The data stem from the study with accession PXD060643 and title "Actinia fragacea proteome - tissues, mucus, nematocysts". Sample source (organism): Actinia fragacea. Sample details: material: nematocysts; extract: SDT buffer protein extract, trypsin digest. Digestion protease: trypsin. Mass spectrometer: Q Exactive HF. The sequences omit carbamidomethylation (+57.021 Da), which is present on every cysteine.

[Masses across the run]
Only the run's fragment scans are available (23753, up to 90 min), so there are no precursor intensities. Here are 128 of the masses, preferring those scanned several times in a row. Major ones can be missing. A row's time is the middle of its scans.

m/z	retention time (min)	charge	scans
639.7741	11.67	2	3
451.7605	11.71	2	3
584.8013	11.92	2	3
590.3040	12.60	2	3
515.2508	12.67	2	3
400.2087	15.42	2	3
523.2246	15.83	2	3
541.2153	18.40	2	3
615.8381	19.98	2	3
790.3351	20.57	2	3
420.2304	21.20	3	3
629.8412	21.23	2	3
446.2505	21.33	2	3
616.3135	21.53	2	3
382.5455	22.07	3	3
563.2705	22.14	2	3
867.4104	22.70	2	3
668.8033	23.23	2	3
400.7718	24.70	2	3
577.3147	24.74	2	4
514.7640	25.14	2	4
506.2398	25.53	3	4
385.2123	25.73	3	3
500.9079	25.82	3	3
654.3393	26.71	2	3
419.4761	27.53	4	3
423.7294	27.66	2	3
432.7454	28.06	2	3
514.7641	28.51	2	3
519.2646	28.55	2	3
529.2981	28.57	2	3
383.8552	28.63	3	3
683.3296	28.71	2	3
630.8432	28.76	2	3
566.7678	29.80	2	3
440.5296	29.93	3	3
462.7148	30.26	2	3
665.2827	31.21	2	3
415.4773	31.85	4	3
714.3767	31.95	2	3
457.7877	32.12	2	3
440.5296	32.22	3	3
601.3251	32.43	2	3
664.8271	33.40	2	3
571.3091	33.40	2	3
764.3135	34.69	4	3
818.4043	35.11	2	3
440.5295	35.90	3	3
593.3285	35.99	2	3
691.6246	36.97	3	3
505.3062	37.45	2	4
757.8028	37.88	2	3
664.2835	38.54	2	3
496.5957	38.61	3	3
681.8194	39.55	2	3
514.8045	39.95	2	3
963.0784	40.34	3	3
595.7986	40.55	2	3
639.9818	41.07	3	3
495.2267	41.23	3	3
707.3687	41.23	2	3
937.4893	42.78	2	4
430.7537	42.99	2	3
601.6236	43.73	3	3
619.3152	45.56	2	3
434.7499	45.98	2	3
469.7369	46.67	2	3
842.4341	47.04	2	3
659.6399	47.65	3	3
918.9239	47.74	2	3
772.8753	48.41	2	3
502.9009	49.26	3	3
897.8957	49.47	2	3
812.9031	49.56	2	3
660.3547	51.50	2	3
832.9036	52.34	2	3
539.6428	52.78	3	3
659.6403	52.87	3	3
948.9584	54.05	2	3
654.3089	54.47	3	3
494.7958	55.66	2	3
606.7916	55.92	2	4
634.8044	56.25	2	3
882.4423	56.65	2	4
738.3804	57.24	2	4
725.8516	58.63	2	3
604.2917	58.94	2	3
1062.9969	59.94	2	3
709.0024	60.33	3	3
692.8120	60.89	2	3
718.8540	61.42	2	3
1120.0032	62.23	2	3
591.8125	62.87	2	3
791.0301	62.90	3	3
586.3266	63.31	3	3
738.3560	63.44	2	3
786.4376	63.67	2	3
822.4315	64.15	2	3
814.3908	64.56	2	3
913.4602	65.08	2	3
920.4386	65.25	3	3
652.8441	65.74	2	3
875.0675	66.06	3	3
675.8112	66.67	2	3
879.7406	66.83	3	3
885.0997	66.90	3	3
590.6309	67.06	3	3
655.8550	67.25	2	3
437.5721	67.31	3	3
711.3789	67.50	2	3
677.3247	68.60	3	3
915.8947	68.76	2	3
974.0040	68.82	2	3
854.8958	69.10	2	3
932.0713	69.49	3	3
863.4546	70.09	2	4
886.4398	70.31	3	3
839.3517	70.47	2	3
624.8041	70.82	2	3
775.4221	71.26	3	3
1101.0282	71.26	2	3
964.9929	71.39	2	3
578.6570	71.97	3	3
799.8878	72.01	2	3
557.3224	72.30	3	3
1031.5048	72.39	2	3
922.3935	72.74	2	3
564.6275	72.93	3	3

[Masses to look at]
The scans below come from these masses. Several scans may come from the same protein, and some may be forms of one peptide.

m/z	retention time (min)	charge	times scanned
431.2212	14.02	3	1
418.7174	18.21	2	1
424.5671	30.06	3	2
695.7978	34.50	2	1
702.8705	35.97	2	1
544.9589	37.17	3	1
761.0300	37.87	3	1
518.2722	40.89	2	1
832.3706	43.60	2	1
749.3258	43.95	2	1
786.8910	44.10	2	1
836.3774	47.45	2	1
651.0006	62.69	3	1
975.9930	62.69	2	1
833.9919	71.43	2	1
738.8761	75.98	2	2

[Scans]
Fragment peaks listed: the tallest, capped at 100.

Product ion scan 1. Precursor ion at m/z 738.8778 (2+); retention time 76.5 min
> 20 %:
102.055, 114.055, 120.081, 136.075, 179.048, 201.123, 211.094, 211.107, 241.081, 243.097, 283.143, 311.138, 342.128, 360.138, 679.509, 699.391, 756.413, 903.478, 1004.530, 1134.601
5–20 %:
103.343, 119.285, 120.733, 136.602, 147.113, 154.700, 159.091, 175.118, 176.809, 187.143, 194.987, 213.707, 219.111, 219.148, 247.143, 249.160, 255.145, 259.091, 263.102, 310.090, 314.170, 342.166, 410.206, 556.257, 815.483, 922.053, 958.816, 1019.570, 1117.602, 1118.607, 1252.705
Interpreted peaks: 102.055 [a1]; 120.081 [Imm-F]; 159.091 [Imm-W]; 175.118 [y1]; 241.081 [b2-H2O]; 259.091 [b2]; 342.128 [b3-H2O]; 360.138 [b3]; 556.257 [b5-H2O]; 699.391 [y5]; 756.413 [y6]; 903.478 [y7]; 1004.530 [y8]; 1117.602 [y9]; 1118.607 [y9 M+1]
Candidate sequences: {"[Acetyl]-SETLTFGPQWLR": "high, 99%"}

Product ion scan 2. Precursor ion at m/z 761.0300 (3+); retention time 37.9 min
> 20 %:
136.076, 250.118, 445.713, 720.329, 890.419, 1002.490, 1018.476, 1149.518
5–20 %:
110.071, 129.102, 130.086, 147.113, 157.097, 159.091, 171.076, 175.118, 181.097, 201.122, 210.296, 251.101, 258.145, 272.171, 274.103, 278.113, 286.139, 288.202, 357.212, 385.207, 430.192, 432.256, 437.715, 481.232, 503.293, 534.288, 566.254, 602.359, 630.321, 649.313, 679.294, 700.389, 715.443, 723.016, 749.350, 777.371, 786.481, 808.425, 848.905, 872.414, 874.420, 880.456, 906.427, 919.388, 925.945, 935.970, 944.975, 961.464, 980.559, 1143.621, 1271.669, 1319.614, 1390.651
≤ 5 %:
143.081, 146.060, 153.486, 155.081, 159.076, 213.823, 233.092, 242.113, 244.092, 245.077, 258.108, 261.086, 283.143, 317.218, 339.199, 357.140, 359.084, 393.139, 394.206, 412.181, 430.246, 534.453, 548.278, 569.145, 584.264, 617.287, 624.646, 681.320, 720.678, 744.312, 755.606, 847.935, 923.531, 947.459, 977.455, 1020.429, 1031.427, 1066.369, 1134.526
Interpreted peaks: 110.071 [Imm-H]; 136.076 [Imm-Y]; 175.118 [y1]; 250.118 [a2]; 258.145 [internal-GIS]; 261.086 [b2-NH3]; 274.103 [internal-EGS]; 278.113 [b2]; 393.139 [b3]; 432.256 [y4]; 503.293 [y5]; 602.359 [y6]; 630.321 [y18^3]; 700.389 [y13^2]; 715.443 [y7]; 723.016 [y20^3]; 786.481 [y8]; 808.425 [y15^2]; 880.456 [y17^2]; 923.531 [y9]; 935.970 [y18-H2O^2]; 944.975 [y18^2]; 980.559 [y10]; 1002.490 [y19^2]; 1143.621 [y11]; 1271.669 [y12]
Candidate sequences: {"NYDEGSTDKQYGHALVAGISR": "high, 99%"}

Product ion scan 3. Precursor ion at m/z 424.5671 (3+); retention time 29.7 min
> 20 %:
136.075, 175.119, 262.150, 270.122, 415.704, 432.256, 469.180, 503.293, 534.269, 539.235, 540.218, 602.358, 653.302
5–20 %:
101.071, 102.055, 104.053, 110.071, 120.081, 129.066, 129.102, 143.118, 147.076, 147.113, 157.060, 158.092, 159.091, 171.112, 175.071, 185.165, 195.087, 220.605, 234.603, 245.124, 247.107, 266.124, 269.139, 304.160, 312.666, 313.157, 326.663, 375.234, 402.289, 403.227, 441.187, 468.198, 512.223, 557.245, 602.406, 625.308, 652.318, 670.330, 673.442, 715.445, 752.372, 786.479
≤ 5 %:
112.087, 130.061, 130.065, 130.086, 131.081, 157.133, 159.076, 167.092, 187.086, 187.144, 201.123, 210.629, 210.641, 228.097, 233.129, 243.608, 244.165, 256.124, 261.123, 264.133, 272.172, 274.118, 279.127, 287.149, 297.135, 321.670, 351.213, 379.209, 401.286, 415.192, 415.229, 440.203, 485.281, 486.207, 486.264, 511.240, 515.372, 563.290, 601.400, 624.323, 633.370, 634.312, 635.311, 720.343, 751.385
Compared with scan 2, this peptide measures about 1009.39 Da lighter. Recurring here: that scan's y1, y4, y5, y6, y7 and y8.
Interpreted peaks: 101.071 [a1]; 110.071 [Imm-H]; 112.087 [Imm-R-NH3]; 129.066 [internal-AG]; 136.075 [Imm-Y]; 143.118 [internal-VA-CO]; 158.092 [y1-NH3]; 167.092 [internal-GH-CO]; 171.112 [internal-VA]; 175.119 [y1]; 195.087 [internal-GH]; 201.123 [internal-IS]; 234.603 [b4-H2O^2]; 243.608 [b4^2]; 245.124 [y2-NH3]; 262.150 [y2]; 264.133 [a2]; 266.124 [internal-GHA]; 270.122 [b5-H2O^2]; 274.118 [b2-H2O]; 279.127 [b5^2]; 326.663 [b6-H2O^2]; 375.234 [y3]; 379.209 [internal-GHAL]; 415.229 [y4-NH3]; 432.256 [y4]; 468.198 [b4-H2O]; 469.180 [b4-NH3]; 485.281 [y5-H2O]; 486.207 [b4]; 486.264 [y5-NH3]; 503.293 [y5]; 539.235 [b5-H2O]; 540.218 [b5-NH3]; 557.245 [b5]; 602.358 [y6]; 652.318 [b6-H2O]; 653.302 [b6-NH3]; 670.330 [b6]; 715.445 [y7]; 751.385 [b7-H2O]; 752.372 [b7-NH3]; 786.479 [y8]
Candidate sequences: {"QYGHALVAGISR": "high, 99%"}

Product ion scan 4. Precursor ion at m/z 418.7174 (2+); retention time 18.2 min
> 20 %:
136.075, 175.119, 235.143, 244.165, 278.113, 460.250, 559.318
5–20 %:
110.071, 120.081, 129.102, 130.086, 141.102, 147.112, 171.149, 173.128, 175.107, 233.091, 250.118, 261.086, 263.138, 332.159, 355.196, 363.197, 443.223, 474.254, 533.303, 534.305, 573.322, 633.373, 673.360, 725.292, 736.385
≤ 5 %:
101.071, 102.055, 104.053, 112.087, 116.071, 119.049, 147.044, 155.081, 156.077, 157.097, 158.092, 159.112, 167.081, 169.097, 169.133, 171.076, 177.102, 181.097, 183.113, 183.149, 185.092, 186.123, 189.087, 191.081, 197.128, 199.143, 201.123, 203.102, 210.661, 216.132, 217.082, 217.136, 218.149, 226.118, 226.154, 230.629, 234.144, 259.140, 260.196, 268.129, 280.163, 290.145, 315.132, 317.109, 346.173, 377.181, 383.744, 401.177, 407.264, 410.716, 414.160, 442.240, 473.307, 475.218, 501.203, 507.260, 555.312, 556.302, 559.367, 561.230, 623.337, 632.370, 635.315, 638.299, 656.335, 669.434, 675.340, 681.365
Interpreted peaks: 112.087 [Imm-R-NH3]; 136.075 [Imm-Y]; 157.097 [internal-PS-CO]; 158.092 [y1-NH3]; 167.081 [internal-PS-H2O]; 169.133 [internal-VP-CO]; 171.076 [internal-ST-H2O]; 175.119 [y1]; 185.092 [internal-PS]; 189.087 [internal-ST]; 197.128 [internal-VP]; 230.629 [y4^2]; 250.118 [a2]; 259.140 [y2-NH3]; 261.086 [b2-NH3]; 278.113 [b2]; 280.163 [y5^2]; 346.173 [y3-NH3]; 363.197 [y3]; 377.181 [b3]; 442.240 [y4-H2O]; 443.223 [y4-NH3]; 460.250 [y4]; 559.318 [y5]; 656.335 [y6-NH3]; 673.360 [y6]
Candidate sequences: {"YNVPSTR": "high, 98%"}

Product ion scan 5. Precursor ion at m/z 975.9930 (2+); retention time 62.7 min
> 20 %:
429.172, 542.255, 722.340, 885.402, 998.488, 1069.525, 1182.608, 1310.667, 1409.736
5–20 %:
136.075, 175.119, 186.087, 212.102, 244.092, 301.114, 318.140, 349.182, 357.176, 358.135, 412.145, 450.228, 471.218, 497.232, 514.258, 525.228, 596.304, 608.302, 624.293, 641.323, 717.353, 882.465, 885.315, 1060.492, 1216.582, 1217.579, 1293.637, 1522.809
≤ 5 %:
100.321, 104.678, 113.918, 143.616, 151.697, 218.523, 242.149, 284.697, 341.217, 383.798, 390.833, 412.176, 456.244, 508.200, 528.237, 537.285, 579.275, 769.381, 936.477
Interpreted peaks: 136.075 [Imm-Y]; 175.119 [y1]; 186.087 [b2]; 242.149 [internal-QL]; 244.092 [internal-DQ]; 301.114 [b3]; 341.217 [internal-QLV]; 349.182 [y3]; 357.176 [internal-DQL]; 358.135 [internal-NDQ]; 412.145 [b4-NH3]; 429.172 [b4]; 450.228 [y4]; 456.244 [internal-DQLV]; 471.218 [internal-NDQL]; 514.258 [a5]; 525.228 [b5-NH3]; 542.255 [b5]; 608.302 [y6]; 624.293 [b6-NH3]; 641.323 [b6]; 722.340 [y7]; 769.381 [b7]; 882.465 [b8]; 885.402 [y8]; 936.477 [b9-NH3]; 998.488 [y9]; 1069.525 [y10]; 1182.608 [y11]; 1293.637 [y12-NH3]; 1310.667 [y12]; 1409.736 [y13]; 1522.809 [y14]
Candidate sequences: {"ANDQLVQLALYNSATSSR": "fairly high, 90%"}

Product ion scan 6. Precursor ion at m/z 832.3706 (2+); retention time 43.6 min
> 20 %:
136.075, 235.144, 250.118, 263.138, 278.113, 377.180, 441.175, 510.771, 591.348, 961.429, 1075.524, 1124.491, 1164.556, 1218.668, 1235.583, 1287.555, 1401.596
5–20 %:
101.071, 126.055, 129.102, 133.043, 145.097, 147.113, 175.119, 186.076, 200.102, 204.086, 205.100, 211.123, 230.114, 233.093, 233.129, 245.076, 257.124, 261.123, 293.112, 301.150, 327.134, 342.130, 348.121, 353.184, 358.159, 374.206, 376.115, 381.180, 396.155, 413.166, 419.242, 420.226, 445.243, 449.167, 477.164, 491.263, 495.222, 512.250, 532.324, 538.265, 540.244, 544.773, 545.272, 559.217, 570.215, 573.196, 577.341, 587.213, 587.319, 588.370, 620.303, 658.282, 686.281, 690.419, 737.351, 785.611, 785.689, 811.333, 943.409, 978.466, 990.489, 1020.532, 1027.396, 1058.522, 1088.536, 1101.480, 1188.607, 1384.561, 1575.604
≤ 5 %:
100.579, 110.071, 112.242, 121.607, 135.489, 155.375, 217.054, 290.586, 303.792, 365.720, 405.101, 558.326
Interpreted peaks: 129.102 [y1-H2O]; 133.043 [Imm-C(cam)]; 136.075 [Imm-Y]; 147.113 [y1]; 235.144 [a2]; 263.138 [b2]; 342.130 [internal-EPD]; 377.180 [b3]; 413.166 [internal-PDEA]; 420.226 [y3]; 441.175 [internal-YNY]; 491.263 [y4]; 512.250 [a4]; 540.244 [b4]; 570.215 [internal-NYYE]; 573.196 [internal-PDEAC]; 620.303 [y5]; 686.281 [b5-NH3]; 943.409 [y8-H2O]; 961.429 [y8]; 1027.396 [b8-NH3]; 1124.491 [y9]; 1287.555 [y10]; 1384.561 [y11-NH3]; 1401.596 [y11]
Candidate sequences: {"VYNYYEPDEACIK": "high, 99%"}

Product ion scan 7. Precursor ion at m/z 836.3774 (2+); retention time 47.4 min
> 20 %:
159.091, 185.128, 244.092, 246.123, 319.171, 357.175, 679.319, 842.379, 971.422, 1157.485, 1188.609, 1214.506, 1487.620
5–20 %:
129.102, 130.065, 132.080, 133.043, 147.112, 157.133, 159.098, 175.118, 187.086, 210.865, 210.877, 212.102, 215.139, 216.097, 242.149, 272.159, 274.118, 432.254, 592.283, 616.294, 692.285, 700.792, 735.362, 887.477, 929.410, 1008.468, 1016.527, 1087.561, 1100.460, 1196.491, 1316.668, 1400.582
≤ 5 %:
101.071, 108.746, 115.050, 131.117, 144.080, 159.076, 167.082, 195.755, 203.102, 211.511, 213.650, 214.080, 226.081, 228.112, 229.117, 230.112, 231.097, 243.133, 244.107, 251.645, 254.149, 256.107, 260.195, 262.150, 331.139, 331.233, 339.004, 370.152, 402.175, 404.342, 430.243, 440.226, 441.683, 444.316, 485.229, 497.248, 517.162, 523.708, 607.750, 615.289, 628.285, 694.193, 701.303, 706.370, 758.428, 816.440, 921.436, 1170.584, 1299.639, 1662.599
Interpreted peaks: 115.050 [internal-GG]; 133.043 [Imm-C(cam)]; 157.133 [a2]; 159.076 [internal-AS]; 159.091 [Imm-W]; 175.118 [y1]; 185.128 [b2]; 226.081 [internal-GGE-H2O]; 244.092 [internal-GGE]; 244.107 [internal-WG]; 246.123 [internal-SW-CO]; 254.149 [b3-H2O]; 256.107 [internal-SW-H2O]; 262.150 [y2]; 272.159 [b3]; 274.118 [internal-SW]; 319.171 [y3]; 331.139 [internal-SWG]; 402.175 [internal-ASWG]; 432.254 [y4]; 440.226 [b4-H2O]; 497.248 [b5-H2O]; 592.283 [y5]; 607.750 [y11^2]; 679.319 [y6]; 692.285 [y12-NH3^2]; 700.792 [y12^2]; 842.379 [y7]; 971.422 [y8]; 1100.460 [y9]; 1157.485 [y10]; 1196.491 [y11-H2O]; 1214.506 [y11]; 1400.582 [y12]; 1487.620 [y13]
Candidate sequences: {"IASWGGEEYSCIGSR": "high, 99%"}

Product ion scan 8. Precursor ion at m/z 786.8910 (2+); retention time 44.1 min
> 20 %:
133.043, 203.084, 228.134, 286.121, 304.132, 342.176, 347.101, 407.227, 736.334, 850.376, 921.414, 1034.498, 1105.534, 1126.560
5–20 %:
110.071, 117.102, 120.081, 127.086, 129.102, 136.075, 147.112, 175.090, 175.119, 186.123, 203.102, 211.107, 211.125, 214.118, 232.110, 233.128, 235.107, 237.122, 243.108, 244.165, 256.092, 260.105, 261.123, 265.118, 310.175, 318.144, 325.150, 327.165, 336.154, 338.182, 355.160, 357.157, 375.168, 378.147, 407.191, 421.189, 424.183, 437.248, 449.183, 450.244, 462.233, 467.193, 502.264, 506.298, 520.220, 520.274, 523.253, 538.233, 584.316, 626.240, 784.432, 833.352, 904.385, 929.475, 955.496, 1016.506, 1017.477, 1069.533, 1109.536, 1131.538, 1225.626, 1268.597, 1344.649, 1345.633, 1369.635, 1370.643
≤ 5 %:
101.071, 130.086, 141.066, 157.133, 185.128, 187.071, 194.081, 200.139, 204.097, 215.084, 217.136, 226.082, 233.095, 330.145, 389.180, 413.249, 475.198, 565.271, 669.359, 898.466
Interpreted peaks: 101.071 [Imm-Q]; 129.102 [y1-H2O]; 130.086 [y1-NH3]; 136.075 [Imm-Y]; 147.112 [y1]; 200.139 [a2]; 211.107 [b2-NH3]; 228.134 [b2]; 310.175 [y2]; 325.150 [b3-NH3]; 342.176 [b3]; 407.227 [y3]; 424.183 [internal-PYY]; 506.298 [y4]; 523.253 [internal-PYYV]; 669.359 [y5]; 929.475 [y7]; 1016.506 [y8]; 1131.538 [y9]; 1344.649 [y11]
Candidate sequences: {"VQNVDSPYYVPYK via the M+1 peak": "high, 99%"}

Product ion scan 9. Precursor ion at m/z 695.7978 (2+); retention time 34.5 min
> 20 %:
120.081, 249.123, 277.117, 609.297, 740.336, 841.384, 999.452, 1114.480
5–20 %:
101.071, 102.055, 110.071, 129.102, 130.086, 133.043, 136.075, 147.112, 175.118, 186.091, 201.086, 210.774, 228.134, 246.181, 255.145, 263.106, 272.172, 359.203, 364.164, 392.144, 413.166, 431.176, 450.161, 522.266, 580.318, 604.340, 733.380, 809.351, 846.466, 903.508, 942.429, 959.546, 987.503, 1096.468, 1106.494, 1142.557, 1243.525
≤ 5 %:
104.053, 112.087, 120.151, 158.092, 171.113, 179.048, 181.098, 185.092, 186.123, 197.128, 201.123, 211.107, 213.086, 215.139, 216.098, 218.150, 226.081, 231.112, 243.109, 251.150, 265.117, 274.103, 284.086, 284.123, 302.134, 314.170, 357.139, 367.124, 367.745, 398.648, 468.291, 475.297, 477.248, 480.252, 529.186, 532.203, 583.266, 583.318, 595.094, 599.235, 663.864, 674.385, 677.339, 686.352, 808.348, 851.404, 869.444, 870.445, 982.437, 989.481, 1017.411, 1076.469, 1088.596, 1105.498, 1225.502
Interpreted peaks: 102.055 [Imm-E]; 104.053 [Imm-M]; 112.087 [Imm-R-NH3]; 120.081 [Imm-F]; 136.075 [Imm-Y]; 158.092 [y1-NH3]; 175.118 [y1]; 185.092 [internal-SP]; 249.123 [a2]; 255.145 [y2-NH3]; 272.172 [y2]; 274.103 [internal-DGT]; 277.117 [b2]; 359.203 [y3]; 392.144 [b3]; 522.266 [y4]; 532.203 [b5-H2O]; 609.297 [y5]; 740.336 [y6]; 841.384 [y7]; 942.429 [y8]; 999.452 [y9]; 1096.468 [y10-H2O]; 1114.480 [y10]; 1225.502 [y11-H2O]; 1243.525 [y11]
Candidate sequences: {"FEDGTTMSYSPR": "high, 99%"}

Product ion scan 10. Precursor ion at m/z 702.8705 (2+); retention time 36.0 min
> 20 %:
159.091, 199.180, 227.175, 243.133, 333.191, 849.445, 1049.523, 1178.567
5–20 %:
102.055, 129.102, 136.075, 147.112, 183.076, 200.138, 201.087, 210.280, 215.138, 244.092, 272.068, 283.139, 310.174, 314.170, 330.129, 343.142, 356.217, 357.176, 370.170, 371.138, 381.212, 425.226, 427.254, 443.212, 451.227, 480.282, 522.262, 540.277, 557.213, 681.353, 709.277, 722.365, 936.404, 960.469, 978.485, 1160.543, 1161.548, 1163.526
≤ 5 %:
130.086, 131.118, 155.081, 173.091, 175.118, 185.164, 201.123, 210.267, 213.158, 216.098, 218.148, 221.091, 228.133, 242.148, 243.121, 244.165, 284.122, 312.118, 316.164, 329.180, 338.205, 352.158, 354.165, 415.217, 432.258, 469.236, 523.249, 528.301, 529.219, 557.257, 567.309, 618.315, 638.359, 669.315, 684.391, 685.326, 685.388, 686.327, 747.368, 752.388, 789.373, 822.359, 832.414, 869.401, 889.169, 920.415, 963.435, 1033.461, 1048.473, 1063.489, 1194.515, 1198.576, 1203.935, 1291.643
Interpreted peaks: 102.055 [Imm-E]; 129.102 [y1-H2O]; 130.086 [y1-NH3]; 136.075 [Imm-Y]; 147.112 [y1]; 173.091 [internal-EA-CO]; 183.076 [internal-EA-H2O]; 199.180 [a2]; 201.087 [internal-EA]; 215.138 [internal-LE-CO]; 227.175 [b2]; 243.133 [internal-LE]; 283.139 [internal-PAN]; 310.174 [y2]; 312.118 [internal-EAE-H2O]; 314.170 [internal-LEA]; 330.129 [internal-EAE]; 338.205 [b3-H2O]; 356.217 [b3]; 370.170 [internal-PANS]; 381.212 [y3]; 425.226 [y8^2]; 427.254 [b4]; 443.212 [internal-LEAE]; 469.236 [internal-PANSV]; 480.282 [y4]; 540.277 [internal-PANSVA]; 567.309 [y5]; 681.353 [y6]; 752.388 [y7]; 832.414 [y8-NH3]; 849.445 [y8]; 960.469 [y9-H2O]; 978.485 [y9]; 1049.523 [y10]; 1161.548 [y11-NH3]; 1178.567 [y11]; 1291.643 [y12]
Candidate sequences: {"ILEAEPANSVAYK": "high, 99%"}

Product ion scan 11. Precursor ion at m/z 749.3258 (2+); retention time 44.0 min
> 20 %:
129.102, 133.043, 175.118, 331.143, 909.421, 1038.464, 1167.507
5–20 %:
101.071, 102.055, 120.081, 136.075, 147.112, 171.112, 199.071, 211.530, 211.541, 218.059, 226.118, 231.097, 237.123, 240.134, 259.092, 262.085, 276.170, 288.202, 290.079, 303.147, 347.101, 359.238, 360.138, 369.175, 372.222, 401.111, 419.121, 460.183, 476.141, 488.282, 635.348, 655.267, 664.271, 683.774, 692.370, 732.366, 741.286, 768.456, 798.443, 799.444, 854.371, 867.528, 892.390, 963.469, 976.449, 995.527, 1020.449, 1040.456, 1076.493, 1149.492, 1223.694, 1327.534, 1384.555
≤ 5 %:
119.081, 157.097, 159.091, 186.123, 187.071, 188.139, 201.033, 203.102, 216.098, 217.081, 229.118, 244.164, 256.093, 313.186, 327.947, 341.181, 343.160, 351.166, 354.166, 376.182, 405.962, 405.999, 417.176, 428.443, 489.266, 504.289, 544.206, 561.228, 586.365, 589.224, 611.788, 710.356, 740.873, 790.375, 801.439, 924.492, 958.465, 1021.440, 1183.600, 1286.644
Interpreted peaks: 102.055 [Imm-E]; 120.081 [Imm-F]; 133.043 [Imm-C(cam)]; 171.112 [b2]; 175.118 [y1]; 218.059 [internal-GC]; 231.097 [internal-EE-CO]; 259.092 [internal-EE]; 262.085 [internal-CE-CO]; 288.202 [y2]; 290.079 [internal-CE]; 303.147 [a3]; 331.143 [b3]; 347.101 [internal-GCE]; 359.238 [y3]; 401.111 [internal-CEE-H2O]; 419.121 [internal-CEE]; 460.183 [b4]; 476.141 [internal-GCEE]; 488.282 [y4]; 561.228 [a5]; 589.224 [b5]; 635.348 [y5]; 655.267 [y11-H2O^2]; 664.271 [y11^2]; 683.774 [y12-H2O^2]; 692.370 [y6]; 732.366 [y7-NH3]; 892.390 [y8-NH3]; 909.421 [y8]; 1020.449 [y9-H2O]; 1021.440 [y9-NH3]; 1038.464 [y9]; 1149.492 [y10-H2O]; 1167.507 [y10]; 1327.534 [y11]; 1384.555 [y12]
Candidate sequences: {"LGCEECGGFEALR": "high, 99%"}

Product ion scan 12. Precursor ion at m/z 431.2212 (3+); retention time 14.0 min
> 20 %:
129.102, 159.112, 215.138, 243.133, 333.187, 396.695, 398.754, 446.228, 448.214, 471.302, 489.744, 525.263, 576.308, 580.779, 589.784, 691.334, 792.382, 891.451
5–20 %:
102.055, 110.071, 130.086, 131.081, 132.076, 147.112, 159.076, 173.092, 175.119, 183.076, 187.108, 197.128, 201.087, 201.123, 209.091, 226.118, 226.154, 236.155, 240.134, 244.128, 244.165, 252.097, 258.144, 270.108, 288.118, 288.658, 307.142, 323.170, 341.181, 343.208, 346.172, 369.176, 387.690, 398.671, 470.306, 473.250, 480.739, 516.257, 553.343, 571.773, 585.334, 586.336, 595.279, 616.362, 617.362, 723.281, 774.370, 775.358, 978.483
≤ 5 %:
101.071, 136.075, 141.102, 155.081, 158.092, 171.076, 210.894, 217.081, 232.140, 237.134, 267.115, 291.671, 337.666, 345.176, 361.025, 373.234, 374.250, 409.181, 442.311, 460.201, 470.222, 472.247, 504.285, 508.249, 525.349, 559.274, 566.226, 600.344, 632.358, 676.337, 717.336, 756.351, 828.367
Interpreted peaks: 102.055 [Imm-E]; 129.102 [y1-H2O]; 130.086 [y1-NH3]; 147.112 [y1]; 159.112 [y3^2]; 201.123 [y2-NH3]; 215.138 [a2]; 243.133 [b2]; 270.108 [internal-EAS-H2O]; 288.118 [internal-EAS]; 446.228 [y10^2]; 480.739 [y11-H2O^2]; 489.744 [y11^2]; 516.257 [y12-H2O^2]; 525.263 [y12^2]; 580.779 [y13-H2O^2]; 589.784 [y13^2]; 891.451 [y10]; 978.483 [y11]
Candidate sequences: {"LEASAGSSTGNVAK": "fairly high, 95%"}

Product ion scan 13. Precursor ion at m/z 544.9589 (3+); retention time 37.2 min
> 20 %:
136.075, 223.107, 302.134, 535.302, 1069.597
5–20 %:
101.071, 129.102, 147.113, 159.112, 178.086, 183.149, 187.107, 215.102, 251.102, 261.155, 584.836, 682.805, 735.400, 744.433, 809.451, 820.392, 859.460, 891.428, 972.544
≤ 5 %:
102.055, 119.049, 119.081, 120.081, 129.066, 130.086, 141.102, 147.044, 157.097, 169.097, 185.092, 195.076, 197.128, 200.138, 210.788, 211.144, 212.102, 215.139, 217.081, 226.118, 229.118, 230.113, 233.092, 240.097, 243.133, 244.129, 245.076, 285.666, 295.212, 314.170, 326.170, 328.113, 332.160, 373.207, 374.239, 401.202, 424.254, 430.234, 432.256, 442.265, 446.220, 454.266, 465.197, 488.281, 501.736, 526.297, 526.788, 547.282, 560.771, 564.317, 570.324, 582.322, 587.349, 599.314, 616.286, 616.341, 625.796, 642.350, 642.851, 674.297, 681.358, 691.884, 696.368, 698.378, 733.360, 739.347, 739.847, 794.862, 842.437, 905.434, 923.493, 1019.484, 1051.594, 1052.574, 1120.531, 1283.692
Interpreted peaks: 101.071 [Imm-Q]; 129.102 [y1-H2O]; 130.086 [y1-NH3]; 136.075 [Imm-Y]; 147.113 [y1]; 159.112 [internal-SV-CO]; 169.097 [internal-SV-H2O]; 183.149 [internal-PL-CO]; 187.107 [internal-SV]; 197.128 [internal-VP]; 211.144 [internal-PL]; 215.102 [internal-VD]; 223.107 [a2]; 229.118 [internal-LD]; 233.092 [b2-H2O]; 244.129 [y2-NH3]; 251.102 [b2]; 261.155 [y2]; 302.134 [internal-SVD]; 314.170 [internal-VDV]; 326.170 [internal-PLD]; 332.160 [b3-H2O]; 374.239 [y3]; 401.202 [internal-SVDV]; 430.234 [y7^2]; 454.266 [internal-PLDK]; 465.197 [b4]; 488.281 [y4]; 526.297 [y9-H2O^2]; 526.788 [y9-NH3^2]; 535.302 [y9^2]; 582.322 [internal-PLDKQ]; 584.836 [y10^2]; 599.314 [y5-NH3]; 616.341 [y5]; 642.350 [y11^2]; 642.851 [y11^2 M+1]; 691.884 [y12^2]; 696.368 [internal-PLDKQN]; 735.400 [y13^2]; 744.433 [y6]; 842.437 [y7-NH3]; 859.460 [y7]; 972.544 [y8]; 1051.594 [y9-H2O]; 1052.574 [y9-NH3]; 1069.597 [y9]; 1283.692 [y11]
Candidate sequences: {"YSVDVPLDKQNINK": "high, 99%"}

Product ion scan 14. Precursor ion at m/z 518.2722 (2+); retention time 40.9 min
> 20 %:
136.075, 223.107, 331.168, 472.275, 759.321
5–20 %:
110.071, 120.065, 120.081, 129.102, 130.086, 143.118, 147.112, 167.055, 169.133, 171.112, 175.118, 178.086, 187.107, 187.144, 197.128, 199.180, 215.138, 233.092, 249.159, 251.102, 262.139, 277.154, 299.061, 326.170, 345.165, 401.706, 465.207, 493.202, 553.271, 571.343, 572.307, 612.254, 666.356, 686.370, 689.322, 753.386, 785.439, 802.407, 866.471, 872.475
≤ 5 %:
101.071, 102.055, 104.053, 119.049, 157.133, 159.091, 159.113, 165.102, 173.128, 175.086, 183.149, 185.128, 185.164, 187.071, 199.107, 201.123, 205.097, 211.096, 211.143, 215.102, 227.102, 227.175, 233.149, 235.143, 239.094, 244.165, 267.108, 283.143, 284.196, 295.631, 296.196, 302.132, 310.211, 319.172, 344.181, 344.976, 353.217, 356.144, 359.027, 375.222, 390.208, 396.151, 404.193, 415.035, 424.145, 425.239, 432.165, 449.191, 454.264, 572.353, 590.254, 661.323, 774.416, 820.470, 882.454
Against scan 13, this peptide measures about 597.33 Da lighter. Recurring here: scan 13's b2 and y1. Shifted by that mass: scan 13's y7 to 262.139 (y2 here), y8 to 375.222 (y3 here), y9 to 472.275 (y4 here), y11 to 686.370 (y6 here).
Interpreted peaks: 129.102 [y1-H2O]; 130.086 [y1-NH3]; 136.075 [Imm-Y]; 147.112 [y1]; 223.107 [a2]; 233.092 [b2-H2O]; 251.102 [b2]; 262.139 [y2]; 302.132 [internal-SVD]; 310.211 [internal-VPL]; 326.170 [internal-PLD]; 375.222 [y3]; 425.239 [internal-DVPL]; 454.264 [y4-H2O]; 472.275 [y4]; 571.343 [y5]; 661.323 [b6]; 686.370 [y6]; 785.439 [y7]; 872.475 [y8]
Candidate sequences: {"YSVDVPLDK": "high, 99%"}

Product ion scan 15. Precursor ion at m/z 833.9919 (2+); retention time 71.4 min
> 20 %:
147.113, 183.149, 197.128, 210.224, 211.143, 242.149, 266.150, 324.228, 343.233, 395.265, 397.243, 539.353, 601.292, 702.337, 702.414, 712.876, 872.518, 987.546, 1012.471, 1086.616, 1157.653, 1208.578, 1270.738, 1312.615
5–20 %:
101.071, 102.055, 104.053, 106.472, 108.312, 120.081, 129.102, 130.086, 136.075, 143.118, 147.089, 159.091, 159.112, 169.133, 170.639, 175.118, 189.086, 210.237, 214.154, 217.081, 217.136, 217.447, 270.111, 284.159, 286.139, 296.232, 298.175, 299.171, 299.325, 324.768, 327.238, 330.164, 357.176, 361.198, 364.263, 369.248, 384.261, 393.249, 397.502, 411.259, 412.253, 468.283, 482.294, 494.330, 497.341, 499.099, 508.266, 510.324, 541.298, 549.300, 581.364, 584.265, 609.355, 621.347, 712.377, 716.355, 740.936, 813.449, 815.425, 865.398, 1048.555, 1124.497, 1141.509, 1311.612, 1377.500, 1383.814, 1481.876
Interpreted peaks: 129.102 [y1-H2O]; 130.086 [y1-NH3]; 136.075 [Imm-Y]; 147.113 [y1]; 159.112 [a2]; 266.150 [b3-H2O]; 284.159 [b3]; 286.139 [internal-AVD]; 298.175 [internal-SPI]; 324.228 [internal-PII]; 343.233 [y3]; 357.176 [internal-AVDA]; 369.248 [a4]; 393.249 [internal-PVPV]; 395.265 [internal-PIIA]; 397.243 [b4]; 411.259 [internal-SPII]; 494.330 [internal-PIIAV]; 510.324 [b5]; 539.353 [y5]; 581.364 [b6]; 609.355 [internal-PIIAVD]; 702.414 [y6]; 740.936 [y14^2]; 872.518 [y8]; 987.546 [y9]; 1086.616 [y10]; 1157.653 [y11]; 1270.738 [y12]; 1383.814 [y13]
Candidate sequences: {"VSPIIAVDAVYPVPVK": "high, 99%"}
Likely co-fragmented peptide: AGLLGLEFYTPENNK/2 at m/z 833.43, with 242.149 [b3]; 412.253 [b5]; 601.292 [y5]; 702.337 [y6]; 865.398 [y7]; 1012.471 [y8]; 1141.509 [y9]; 1311.612 [y11]

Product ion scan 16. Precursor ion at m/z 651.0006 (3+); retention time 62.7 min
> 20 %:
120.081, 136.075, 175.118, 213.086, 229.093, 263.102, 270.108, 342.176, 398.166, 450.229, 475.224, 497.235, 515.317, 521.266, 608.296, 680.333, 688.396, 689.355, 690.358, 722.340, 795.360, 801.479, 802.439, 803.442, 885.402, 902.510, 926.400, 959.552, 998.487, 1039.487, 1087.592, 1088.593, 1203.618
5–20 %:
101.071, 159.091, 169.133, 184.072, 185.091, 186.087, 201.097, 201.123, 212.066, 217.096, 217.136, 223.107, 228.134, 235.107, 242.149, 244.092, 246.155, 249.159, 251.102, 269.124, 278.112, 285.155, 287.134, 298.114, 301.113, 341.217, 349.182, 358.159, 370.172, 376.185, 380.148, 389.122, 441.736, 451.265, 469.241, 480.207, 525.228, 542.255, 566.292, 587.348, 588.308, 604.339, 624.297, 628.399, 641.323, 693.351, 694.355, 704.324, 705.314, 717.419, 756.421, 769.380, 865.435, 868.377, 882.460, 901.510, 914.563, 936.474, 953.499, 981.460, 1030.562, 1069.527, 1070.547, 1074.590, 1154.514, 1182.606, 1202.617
The same neutral mass as scan 5, in a different charge state and at about the same time. Shared peaks include that scan's y3, y4, y6, y7, y8, y9, y10 and y11.
Interpreted peaks: 101.071 [Imm-Q]; 136.075 [Imm-Y]; 175.118 [y1]; 186.087 [b2]; 301.113 [b3]; 341.217 [internal-QLV]; 349.182 [y3]; 450.229 [y4]; 521.266 [y5]; 525.228 [b5-NH3]; 542.255 [b5]; 608.296 [y6]; 624.297 [b6-NH3]; 641.323 [b6]; 704.324 [y7-H2O]; 705.314 [y7-NH3]; 722.340 [y7]; 769.380 [b7]; 865.435 [b8-NH3]; 868.377 [y8-NH3]; 882.460 [b8]; 885.402 [y8]; 936.474 [b9-NH3]; 953.499 [b9]; 981.460 [y9-NH3]; 998.487 [y9]; 1069.527 [y10]; 1182.606 [y11]
Candidate sequences: {"ANDQLVQLALYNSATSSR": "high, 99%"}

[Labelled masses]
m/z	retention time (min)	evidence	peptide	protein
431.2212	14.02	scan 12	LEASAGSSTGNVAK	Hydroxysteroid dehydrogenase-like protein 2 (A0A6P8IDJ4)
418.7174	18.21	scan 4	YNVPSTR	Ophiophagus venom factor-like (A0A6P8HVC8)
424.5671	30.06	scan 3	QYGHALVAGISR	60S ribosomal protein L27 (A0A6P8IGQ3)
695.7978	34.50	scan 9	FEDGTTMSYSPR	Biliverdin reductase A-like (A0A6P8HCP8)
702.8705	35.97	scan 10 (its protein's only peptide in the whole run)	ILEAEPANSVAYK	ER membrane protein complex subunit 2 (A0A6P8IIZ3) (rests on one peptide)
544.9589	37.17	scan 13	YSVDVPLDKQNINK	60S ribosomal protein L27 (A0A6P8IGQ3)
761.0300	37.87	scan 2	NYDEGSTDKQYGHALVAGISR	60S ribosomal protein L27 (A0A6P8IGQ3)
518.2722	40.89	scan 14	YSVDVPLDK	60S ribosomal protein L27 (A0A6P8IGQ3)
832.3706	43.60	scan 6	VYNYYEPDEACIK	Ophiophagus venom factor-like (A0A6P8HVC8)
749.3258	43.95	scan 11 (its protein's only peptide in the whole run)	LGCEECGGFEALR	3-phosphoinositide-dependent protein kinase 1 (A0A6P8I406) (rests on one peptide)
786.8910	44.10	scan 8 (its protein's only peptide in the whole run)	VQNVDSPYYVPYK via the M+1 peak	Adhesive plaque matrix protein 2-like (A0A6P8IG08) (rests on one peptide)
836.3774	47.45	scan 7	IASWGGEEYSCIGSR	glutamate carboxypeptidase II (A0A6P8HBS9)
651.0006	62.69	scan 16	ANDQLVQLALYNSATSSR	a variant or close relative of Ophiophagus venom factor-like (A0A6P8HVC8)
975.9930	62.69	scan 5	ANDQLVQLALYNSATSSR	a variant or close relative of Ophiophagus venom factor-like (A0A6P8HVC8)
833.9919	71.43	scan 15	VSPIIAVDAVYPVPVK	Ophiophagus venom factor-like (A0A6P8HVC8)
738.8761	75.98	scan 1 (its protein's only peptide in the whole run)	[Acetyl]-SETLTFGPQWLR	GRB10-interacting GYF protein 2-like isoform X1 (A0A6P8IWM8) (rests on one peptide)

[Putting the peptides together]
- Scans 2, 3, 13 and 14: 4 peptides of 60S ribosomal protein L27 (LOC116301138, A0A6P8IGQ3, Actinia tenebrosa). These scans cover residues 28-48 and 85-98 of its 136 residues.
- Scans 4, 5, 6, 15 and 16: 4 peptides of Ophiophagus venom factor-like (LOC116296478, A0A6P8HVC8, Actinia tenebrosa) or of its close relatives.